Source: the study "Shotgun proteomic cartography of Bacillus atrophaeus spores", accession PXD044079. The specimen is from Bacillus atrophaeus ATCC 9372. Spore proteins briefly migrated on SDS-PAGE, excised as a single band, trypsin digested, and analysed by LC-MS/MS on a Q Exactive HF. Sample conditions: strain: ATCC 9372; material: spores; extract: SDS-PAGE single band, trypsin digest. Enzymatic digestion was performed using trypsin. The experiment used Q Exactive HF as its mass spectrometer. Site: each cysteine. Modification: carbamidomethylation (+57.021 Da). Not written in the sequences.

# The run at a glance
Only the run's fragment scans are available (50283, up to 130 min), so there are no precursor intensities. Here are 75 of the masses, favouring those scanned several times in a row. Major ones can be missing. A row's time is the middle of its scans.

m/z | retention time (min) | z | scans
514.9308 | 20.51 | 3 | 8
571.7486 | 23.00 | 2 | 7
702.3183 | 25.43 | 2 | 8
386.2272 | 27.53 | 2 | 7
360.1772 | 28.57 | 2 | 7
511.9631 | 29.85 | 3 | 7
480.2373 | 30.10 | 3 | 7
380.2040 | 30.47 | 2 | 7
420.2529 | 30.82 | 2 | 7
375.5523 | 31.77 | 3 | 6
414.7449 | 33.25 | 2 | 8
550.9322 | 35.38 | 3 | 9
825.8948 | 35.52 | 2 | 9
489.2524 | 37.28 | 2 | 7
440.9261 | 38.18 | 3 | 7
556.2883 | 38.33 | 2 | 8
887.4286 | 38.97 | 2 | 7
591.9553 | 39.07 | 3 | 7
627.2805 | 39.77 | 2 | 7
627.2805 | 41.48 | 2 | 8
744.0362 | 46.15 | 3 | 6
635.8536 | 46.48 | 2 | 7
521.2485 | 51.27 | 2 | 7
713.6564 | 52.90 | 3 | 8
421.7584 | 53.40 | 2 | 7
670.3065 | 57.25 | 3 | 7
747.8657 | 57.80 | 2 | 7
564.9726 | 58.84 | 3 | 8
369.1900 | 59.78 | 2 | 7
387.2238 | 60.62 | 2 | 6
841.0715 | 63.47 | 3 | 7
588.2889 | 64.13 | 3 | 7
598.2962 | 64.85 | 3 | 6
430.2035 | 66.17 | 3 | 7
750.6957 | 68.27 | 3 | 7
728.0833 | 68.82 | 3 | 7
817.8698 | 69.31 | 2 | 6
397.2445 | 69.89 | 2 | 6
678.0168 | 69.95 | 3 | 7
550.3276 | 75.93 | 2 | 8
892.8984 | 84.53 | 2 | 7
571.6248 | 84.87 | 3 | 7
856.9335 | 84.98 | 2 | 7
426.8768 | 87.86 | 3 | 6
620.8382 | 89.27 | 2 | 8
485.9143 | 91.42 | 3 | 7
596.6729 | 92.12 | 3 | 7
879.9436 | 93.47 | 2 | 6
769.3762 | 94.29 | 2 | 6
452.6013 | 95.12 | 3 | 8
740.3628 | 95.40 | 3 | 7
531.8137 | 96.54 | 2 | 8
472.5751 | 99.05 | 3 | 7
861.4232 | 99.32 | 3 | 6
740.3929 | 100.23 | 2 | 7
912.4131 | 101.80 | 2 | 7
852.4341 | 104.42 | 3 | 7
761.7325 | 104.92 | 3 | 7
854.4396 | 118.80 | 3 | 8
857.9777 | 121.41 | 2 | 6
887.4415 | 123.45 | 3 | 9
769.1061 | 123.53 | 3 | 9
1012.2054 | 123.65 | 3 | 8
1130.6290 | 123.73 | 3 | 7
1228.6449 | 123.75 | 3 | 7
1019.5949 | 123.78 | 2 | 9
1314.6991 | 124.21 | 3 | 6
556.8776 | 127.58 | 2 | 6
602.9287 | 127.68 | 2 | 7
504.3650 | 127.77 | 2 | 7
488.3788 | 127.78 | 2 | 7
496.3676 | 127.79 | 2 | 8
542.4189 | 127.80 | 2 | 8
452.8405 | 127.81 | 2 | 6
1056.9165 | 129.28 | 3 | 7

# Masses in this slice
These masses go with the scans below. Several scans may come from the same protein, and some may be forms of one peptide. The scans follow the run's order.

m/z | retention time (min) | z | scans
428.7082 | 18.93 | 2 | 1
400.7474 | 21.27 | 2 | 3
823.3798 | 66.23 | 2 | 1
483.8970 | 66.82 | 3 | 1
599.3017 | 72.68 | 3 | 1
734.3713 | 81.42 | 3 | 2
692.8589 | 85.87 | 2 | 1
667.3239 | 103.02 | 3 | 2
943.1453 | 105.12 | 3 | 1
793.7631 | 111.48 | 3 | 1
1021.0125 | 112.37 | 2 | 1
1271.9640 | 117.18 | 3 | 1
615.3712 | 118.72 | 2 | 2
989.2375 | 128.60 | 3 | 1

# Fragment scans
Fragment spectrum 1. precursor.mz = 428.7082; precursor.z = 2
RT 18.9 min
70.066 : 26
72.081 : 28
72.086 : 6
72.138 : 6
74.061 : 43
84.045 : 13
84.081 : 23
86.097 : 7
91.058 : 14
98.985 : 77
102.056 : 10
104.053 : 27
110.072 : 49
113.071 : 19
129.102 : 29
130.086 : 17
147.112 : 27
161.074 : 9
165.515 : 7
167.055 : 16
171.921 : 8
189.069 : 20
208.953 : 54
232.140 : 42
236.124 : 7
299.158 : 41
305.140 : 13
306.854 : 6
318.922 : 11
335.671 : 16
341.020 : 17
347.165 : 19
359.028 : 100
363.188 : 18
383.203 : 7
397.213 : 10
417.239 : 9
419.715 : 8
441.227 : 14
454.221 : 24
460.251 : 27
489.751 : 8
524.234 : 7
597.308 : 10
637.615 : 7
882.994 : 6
Ranked matches:
#1 MGAHIDGR (prob. 99%)
Fragment ions: 86.097 = imm L/I; 104.053 = imm M; 110.072 = imm H; 161.074 = a2; 189.069 = b2; 232.140 = y2; 299.158 = y5^2; 347.165 = y3; 363.188 = y7^2; 460.251 = y4; 597.308 = y5

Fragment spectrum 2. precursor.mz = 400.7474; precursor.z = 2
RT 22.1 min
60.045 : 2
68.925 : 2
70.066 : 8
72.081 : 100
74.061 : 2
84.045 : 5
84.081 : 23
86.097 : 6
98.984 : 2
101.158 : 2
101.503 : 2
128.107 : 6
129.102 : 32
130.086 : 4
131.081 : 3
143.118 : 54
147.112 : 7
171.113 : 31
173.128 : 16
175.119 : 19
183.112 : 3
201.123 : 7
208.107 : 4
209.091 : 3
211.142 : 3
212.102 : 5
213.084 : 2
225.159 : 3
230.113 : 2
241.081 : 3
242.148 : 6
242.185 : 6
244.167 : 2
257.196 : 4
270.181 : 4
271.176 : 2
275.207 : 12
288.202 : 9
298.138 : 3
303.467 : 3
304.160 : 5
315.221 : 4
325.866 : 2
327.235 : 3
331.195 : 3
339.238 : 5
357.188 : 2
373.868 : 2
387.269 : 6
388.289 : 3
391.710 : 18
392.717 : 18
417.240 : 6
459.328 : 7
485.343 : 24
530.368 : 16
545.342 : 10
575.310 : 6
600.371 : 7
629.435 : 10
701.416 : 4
Ranked matches:
#1 VTDPLKK (prob. 99%)
Fragment ions: 70.066 = imm P; 72.081 = imm V; 74.061 = imm T; 84.081 = imm K-17; 86.097 = imm L/I; 129.102 = y1-18; 130.086 = y1-17; 147.112 = y1; 173.128 = a2; 183.112 = b2-18; 201.123 = b2; 257.196 = y2-18; 275.207 = y2; 298.138 = b3-18; 339.238 = int. PLK; 388.289 = y3; 485.343 = y4; 600.371 = y5; 701.416 = y6

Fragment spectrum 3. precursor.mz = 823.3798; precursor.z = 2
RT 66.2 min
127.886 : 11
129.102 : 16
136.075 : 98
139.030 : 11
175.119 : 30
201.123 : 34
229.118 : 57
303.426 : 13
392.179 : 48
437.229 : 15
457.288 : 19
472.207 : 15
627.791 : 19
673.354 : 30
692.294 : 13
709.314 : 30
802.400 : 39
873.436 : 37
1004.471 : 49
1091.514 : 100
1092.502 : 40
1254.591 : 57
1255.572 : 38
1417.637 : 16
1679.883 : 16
Ranked matches:
#1 DLYYSMAESEGPKR (prob. 99%)
Fragment ions: 136.075 = imm Y; 175.119 = y1; 201.123 = a2; 229.118 = b2; 392.179 = b3; 437.229 = y8^2; 457.288 = y4; 627.791 = y11^2; 673.354 = y6; 709.314 = y12^2; 802.400 = y7; 873.436 = y8; 1004.471 = y9; 1091.514 = y10; 1254.591 = y11; 1417.637 = y12

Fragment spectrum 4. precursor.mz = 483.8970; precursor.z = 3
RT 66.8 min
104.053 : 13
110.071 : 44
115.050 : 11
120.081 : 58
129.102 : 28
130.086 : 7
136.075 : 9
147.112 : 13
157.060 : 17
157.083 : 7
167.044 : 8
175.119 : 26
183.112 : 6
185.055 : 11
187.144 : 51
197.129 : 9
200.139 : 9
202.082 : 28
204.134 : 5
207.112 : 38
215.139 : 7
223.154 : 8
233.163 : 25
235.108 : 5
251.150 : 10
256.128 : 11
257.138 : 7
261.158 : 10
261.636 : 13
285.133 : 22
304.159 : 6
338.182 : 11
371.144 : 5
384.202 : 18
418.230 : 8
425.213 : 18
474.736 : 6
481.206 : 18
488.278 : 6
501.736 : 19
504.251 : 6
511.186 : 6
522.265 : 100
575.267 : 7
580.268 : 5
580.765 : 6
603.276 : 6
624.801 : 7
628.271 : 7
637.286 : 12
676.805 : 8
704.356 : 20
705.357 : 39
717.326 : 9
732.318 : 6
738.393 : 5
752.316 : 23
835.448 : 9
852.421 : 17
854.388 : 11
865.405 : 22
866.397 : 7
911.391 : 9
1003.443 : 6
Ranked matches:
#1 SNVFHIDDPSYR (prob. 99%)
Fragment ions: 110.071 = imm H; 120.081 = imm F; 136.075 = imm Y; 175.119 = y1; 185.055 = b2-17; 202.082 = b2; 223.154 = int. HI-28; 251.150 = int. HI; 257.138 = int. FH-28; 261.636 = y4^2; 285.133 = int. FH; 338.182 = y2; 384.202 = int. VFH; 425.213 = y3; 501.736 = y8^2; 504.251 = y4-18; 522.265 = y4; 575.267 = y9^2; 624.801 = y10^2; 637.286 = y5; 752.316 = y6; 865.405 = y7; 911.391 = b8-17

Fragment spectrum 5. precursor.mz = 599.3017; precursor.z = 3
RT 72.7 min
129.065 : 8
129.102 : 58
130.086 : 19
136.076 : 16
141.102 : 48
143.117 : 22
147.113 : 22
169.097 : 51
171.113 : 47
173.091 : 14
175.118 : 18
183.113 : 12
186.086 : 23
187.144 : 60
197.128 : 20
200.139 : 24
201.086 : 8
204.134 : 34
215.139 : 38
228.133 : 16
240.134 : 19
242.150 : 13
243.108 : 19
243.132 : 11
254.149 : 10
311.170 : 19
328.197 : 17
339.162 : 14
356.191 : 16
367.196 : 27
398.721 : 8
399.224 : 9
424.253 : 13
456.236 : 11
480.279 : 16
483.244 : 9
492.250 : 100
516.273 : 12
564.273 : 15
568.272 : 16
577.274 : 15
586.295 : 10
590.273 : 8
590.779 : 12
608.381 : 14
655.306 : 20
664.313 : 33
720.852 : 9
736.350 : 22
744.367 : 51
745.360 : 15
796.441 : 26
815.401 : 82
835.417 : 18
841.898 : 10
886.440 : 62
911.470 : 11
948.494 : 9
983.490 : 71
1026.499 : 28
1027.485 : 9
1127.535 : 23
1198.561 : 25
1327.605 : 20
Ranked matches:
#1 LGANIEATDDGMKIYGK (prob. 99%)
Fragment ions: 129.102 = y1-18; 130.086 = y1-17; 136.076 = imm Y; 143.117 = a2; 147.113 = y1; 171.113 = b2; 204.134 = y2; 242.150 = b3; 243.108 = int. GAN; 328.197 = a4; 339.162 = b4-17; 356.191 = b4; 367.196 = y3; 398.721 = y7^2; 456.236 = y8^2; 480.279 = y4; 564.273 = y10^2; 590.779 = y11-18^2; 608.381 = y5; 655.306 = y12-18^2; 664.313 = y12^2; 720.852 = y13^2; 796.441 = y7; 841.898 = y16^2; 911.470 = y8; 1026.499 = y9; 1127.535 = y10; 1198.561 = y11; 1327.605 = y12
Probable second peptide in the scan: TLPAAGTYTFR, charge 2, m/z 599.32; its peaks: 175.118 = y1; 215.139 = b2; 586.295 = y4; 744.367 = y6; 815.401 = y7; 886.440 = y8; 983.490 = y9

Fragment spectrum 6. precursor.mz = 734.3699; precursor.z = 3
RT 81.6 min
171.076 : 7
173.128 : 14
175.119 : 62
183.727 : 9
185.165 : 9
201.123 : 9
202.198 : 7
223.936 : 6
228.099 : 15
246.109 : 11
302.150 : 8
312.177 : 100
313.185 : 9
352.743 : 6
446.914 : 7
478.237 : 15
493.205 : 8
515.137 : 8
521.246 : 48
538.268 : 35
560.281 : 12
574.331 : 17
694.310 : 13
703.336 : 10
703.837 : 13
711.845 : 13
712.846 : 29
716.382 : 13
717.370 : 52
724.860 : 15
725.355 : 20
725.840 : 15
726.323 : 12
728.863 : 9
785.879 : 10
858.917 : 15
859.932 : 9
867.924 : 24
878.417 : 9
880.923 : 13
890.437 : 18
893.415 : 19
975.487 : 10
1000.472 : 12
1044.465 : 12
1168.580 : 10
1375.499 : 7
Ranked matches: none found

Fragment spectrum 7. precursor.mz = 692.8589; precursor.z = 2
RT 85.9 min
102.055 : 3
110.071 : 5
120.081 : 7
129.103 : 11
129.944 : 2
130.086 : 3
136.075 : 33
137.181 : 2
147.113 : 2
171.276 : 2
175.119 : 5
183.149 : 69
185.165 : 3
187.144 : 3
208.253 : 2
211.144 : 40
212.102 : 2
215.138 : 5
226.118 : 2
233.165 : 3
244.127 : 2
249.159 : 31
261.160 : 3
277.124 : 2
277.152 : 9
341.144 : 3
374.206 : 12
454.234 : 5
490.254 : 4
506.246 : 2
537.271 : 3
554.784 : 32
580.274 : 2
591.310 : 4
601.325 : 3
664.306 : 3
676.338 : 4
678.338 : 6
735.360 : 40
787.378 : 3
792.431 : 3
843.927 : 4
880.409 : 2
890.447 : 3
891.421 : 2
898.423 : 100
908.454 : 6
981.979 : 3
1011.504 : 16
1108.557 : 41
Ranked matches:
#1 YLPIYGSSELSR (prob. 99%)
Fragment ions: 102.055 = imm E; 136.075 = imm Y; 175.119 = y1; 183.149 = int. LP-28; 211.144 = int. LP; 249.159 = a2; 277.152 = b2; 374.206 = b3; 554.784 = y10^2; 591.310 = y5; 678.338 = y6; 735.360 = y7; 880.409 = y8-18; 898.423 = y8; 1011.504 = y9; 1108.557 = y10

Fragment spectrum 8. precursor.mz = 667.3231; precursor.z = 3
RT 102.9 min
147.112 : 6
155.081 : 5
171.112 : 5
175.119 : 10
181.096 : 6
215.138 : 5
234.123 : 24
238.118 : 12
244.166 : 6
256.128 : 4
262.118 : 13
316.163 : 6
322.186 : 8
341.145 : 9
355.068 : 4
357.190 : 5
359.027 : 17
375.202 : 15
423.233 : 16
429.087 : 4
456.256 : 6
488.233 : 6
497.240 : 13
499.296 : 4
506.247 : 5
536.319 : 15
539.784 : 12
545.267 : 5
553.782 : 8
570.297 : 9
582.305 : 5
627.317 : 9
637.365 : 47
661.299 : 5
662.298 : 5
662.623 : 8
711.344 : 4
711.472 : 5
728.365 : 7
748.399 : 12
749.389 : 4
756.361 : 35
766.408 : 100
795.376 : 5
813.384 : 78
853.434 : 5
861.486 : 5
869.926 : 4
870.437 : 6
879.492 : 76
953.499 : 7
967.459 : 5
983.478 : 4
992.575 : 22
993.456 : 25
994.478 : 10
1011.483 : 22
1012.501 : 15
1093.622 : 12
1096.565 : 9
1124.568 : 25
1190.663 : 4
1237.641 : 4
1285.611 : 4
Ranked matches:
#1 NFLPGADCLSTIECFKK (prob. 90%)
Fragment ions: 147.112 = y1; 234.123 = a2; 262.118 = b2; 341.145 = int. PGAD; 357.190 = b3-18; 375.202 = b3; 582.305 = y4; 711.344 = y5; 813.384 = y14^2; 869.926 = y15^2; 1012.501 = y8

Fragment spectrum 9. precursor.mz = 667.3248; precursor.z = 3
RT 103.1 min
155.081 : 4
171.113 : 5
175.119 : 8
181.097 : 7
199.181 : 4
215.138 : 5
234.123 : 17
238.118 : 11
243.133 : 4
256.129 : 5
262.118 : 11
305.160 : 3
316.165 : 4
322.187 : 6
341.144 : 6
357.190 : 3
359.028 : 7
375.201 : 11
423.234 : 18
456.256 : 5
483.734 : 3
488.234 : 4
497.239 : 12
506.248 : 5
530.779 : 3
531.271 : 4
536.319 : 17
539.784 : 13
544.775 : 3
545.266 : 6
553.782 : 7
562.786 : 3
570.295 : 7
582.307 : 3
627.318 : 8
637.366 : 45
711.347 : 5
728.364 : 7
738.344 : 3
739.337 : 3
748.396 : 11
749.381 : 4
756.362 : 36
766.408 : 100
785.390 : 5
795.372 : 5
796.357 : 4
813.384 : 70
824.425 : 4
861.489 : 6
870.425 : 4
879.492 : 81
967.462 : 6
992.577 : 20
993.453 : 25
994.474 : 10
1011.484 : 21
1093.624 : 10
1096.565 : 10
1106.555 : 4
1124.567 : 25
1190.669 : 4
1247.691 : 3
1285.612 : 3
The same precursor as scan 8 and at about the same time. Recurring here: scan 8's b2, b3, y4, y5 and y14^2.
Ranked matches:
#1 NFLPGADCLSTIECFKK (prob. 90%)
Fragment ions: 234.123 = a2; 262.118 = b2; 341.144 = int. PGAD; 357.190 = b3-18; 375.201 = b3; 582.307 = y4; 711.347 = y5; 813.384 = y14^2; 824.425 = y6; 1285.612 = y10

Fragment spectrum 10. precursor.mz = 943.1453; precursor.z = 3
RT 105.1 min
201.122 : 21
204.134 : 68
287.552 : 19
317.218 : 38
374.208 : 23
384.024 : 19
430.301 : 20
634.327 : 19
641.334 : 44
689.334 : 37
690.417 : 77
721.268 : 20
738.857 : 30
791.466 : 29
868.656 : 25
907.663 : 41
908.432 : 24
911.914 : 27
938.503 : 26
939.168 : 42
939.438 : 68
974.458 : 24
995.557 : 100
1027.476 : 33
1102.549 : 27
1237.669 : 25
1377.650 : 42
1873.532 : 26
Ranked matches:
#1 LDKFHPSNYFQVNNQGFTPYLIGK (prob. 90%)
Fragment ions: 201.122 = a2; 204.134 = y2; 317.218 = y3; 374.208 = int. PYL; 430.301 = y4; 641.334 = b5; 689.334 = b11^2; 690.417 = y6; 738.857 = b12^2; 791.466 = y7; 908.432 = b15-17^2; 995.557 = y9; 1102.549 = b9; 1237.669 = y11; 1377.650 = b11

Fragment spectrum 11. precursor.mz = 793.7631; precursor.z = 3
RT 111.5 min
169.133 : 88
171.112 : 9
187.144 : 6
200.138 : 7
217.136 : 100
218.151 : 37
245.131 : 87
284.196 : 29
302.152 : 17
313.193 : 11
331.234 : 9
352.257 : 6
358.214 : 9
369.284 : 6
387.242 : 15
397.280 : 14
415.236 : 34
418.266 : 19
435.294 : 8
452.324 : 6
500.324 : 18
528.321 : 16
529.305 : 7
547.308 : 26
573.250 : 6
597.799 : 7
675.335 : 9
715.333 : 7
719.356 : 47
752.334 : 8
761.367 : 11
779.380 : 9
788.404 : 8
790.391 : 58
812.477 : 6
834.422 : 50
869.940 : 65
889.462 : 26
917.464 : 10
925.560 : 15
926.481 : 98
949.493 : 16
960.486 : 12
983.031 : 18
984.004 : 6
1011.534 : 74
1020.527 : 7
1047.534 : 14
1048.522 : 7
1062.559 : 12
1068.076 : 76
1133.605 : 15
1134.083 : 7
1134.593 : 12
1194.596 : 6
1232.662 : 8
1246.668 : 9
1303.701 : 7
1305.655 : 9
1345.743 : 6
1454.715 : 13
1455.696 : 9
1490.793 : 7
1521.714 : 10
Ranked matches:
#1 LMLGILAGRPFYSAVAGDESIAK (prob. 99%)
Fragment ions: 171.112 = int. LG; 200.138 = y2-18; 217.136 = a2; 218.151 = y2; 245.131 = b2; 284.196 = int. LGI; 302.152 = int. MLG; 331.234 = y3; 358.214 = b3; 387.242 = a4; 397.280 = int. LGIL; 415.236 = b4; 418.266 = y4; 500.324 = a5; 528.321 = b5; 529.305 = y5-18; 547.308 = y5; 719.356 = y7; 790.391 = y8; 834.422 = y16^2; 869.940 = y17^2; 889.462 = y9; 917.464 = y18-18^2; 925.560 = b9; 926.481 = y18^2; 960.486 = y10; 983.031 = y19^2; 1011.534 = y20^2; 1047.534 = y11; 1068.076 = y21^2; 1133.605 = y22^2; 1454.715 = y14

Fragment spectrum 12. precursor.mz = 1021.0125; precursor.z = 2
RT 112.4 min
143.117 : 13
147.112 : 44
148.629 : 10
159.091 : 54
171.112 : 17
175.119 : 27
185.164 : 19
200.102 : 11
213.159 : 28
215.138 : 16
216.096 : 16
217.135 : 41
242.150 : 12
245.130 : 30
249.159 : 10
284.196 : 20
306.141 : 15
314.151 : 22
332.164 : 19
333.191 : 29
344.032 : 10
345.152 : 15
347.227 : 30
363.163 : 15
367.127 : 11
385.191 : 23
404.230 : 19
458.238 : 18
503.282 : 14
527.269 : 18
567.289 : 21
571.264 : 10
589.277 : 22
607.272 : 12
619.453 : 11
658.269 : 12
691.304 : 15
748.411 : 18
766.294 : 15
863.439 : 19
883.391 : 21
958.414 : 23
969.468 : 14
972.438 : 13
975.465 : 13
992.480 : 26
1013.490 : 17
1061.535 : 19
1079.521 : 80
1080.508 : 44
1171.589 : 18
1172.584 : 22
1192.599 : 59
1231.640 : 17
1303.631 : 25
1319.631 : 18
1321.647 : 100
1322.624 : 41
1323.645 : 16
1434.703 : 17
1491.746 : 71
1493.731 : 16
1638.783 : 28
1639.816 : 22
Ranked matches:
#1 MLSAFGIELSEDNTSVSIK (prob. 99%)
Fragment ions: 143.117 = int. GI-28; 147.112 = y1; 171.112 = int. GI; 216.096 = int. NT; 217.135 = a2; 245.130 = b2; 306.141 = int. SAF; 314.151 = b3-18; 332.164 = b3; 347.227 = y3; 363.163 = int. SAFG; 385.191 = b4-18; 589.277 = b6-18; 748.411 = y7; 863.439 = y8; 975.465 = y9-17; 992.480 = y9; 1079.521 = y10; 1192.599 = y11; 1303.631 = y12-18; 1321.647 = y12; 1434.703 = y13; 1491.746 = y14; 1638.783 = y15

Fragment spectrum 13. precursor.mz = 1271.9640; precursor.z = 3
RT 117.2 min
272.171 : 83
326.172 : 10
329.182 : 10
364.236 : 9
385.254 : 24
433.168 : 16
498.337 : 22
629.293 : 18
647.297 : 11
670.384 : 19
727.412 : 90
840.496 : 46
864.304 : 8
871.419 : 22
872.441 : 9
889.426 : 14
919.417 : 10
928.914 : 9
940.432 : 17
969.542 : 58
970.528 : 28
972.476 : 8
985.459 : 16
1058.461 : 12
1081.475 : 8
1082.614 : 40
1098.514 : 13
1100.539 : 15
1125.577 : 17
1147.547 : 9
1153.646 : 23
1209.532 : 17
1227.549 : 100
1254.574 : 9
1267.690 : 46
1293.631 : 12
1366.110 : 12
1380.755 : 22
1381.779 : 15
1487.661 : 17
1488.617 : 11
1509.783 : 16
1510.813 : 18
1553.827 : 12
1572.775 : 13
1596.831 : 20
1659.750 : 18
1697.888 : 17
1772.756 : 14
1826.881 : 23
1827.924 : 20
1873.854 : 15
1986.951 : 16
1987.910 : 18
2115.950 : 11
Ranked matches:
#1 LHITESSGDSAEPYGDLTIETSELNALEIGGDIIPR isolated at M+1 (prob. 98%)
Fragment ions: 272.171 = y2; 364.236 = b3; 385.254 = y3; 433.168 = int. PYGD; 498.337 = y4; 647.297 = int. PYGDLT; 670.384 = y6; 727.412 = y7; 840.496 = y8; 940.432 = b9; 969.542 = y9; 970.528 = y18^2; 1082.614 = y10; 1098.514 = b11; 1153.646 = y11; 1209.532 = b12-18; 1227.549 = b12; 1267.690 = y12; 1366.110 = b26^2; 1487.661 = b14; 1596.831 = y15; 1697.888 = y16; 1873.854 = b18; 1986.951 = b19; 2115.950 = b20

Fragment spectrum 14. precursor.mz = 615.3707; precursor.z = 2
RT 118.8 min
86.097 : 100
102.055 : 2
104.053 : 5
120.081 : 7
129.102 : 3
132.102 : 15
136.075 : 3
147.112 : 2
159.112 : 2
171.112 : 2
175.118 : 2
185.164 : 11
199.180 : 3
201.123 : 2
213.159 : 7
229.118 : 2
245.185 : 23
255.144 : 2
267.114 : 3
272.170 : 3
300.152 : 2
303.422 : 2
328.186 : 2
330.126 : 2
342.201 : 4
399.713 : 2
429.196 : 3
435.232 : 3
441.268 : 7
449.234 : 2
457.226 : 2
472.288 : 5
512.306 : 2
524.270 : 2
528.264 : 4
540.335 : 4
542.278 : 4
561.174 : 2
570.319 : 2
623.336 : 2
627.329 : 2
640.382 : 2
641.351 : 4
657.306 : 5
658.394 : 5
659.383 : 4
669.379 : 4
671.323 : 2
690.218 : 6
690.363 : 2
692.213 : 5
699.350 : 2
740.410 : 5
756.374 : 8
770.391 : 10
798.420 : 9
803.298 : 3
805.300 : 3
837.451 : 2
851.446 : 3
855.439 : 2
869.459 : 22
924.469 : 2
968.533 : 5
Ranked matches: not identified

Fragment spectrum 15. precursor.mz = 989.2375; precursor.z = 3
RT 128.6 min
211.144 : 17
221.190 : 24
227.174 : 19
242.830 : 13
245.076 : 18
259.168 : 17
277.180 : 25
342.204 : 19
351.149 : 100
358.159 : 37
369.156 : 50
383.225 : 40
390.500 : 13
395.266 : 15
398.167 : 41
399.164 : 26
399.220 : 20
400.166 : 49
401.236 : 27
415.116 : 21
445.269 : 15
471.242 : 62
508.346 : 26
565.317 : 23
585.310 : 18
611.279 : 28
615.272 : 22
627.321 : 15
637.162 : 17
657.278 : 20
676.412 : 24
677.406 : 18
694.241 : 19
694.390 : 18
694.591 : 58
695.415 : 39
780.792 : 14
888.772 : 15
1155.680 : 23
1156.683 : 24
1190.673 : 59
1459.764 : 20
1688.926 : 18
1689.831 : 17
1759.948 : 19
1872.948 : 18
Ranked matches:
#1 LIDEIPIIALLATQAEGTTIIKDAAELK isolated at M+2 (prob. 60%)
#2 something unlisted (prob. 40%)
Fragment ions: 227.174 = b2; 342.204 = b3; 471.242 = b4; 1190.673 = y23^2; 1688.926 = y16; 1759.948 = y17

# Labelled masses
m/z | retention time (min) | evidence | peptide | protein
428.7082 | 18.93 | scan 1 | MGAHIDGR | aroA
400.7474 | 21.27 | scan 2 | VTDPLKK | aroA
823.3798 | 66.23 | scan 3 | DLYYSMAESEGPKR | Protein DltD (A0ABM5M2B4)
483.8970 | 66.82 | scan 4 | SNVFHIDDPSYR | Protein DltD (A0ABM5M2B4)
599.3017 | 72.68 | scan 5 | LGANIEATDDGMKIYGK | aroA
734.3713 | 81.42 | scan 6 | no label | -
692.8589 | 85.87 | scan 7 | YLPIYGSSELSR | Protein DltD (A0ABM5M2B4)
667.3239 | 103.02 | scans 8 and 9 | NFLPGADCLSTIECFKK | aroA
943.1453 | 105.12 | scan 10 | LDKFHPSNYFQVNNQGFTPYLIGK | Protein DltD (A0ABM5M2B4)
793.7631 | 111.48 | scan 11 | LMLGILAGRPFYSAVAGDESIAK | aroA
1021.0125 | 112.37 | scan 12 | MLSAFGIELSEDNTSVSIK | aroA
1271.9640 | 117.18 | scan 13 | LHITESSGDSAEPYGDLTIETSELNALEIGGDIIPR isolated at M+1 | aroA
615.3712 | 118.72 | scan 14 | no label | -
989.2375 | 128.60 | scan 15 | LIDEIPIIALLATQAEGTTIIKDAAELK isolated at M+2 (uncertain) | aroA, if the peptide is right

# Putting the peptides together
- Scans 1, 2, 5, 8, 9, 11, 12 and 13: 7 peptides of 3-phosphoshikimate 1-carboxyvinyltransferase (aroA, A0ABM5LY41). These scans cover residues 40-56, 96-118, 124-138, 197-215, 274-309 and 354-370 of its 428 residues. Scan 15 may belong here too.
- Scans 3, 4, 7 and 10: 4 peptides of Protein DltD (BATR1942_17225, A0ABM5M2B4). These scans cover residues 63-98, 216-229 and 257-268 of its 392 residues.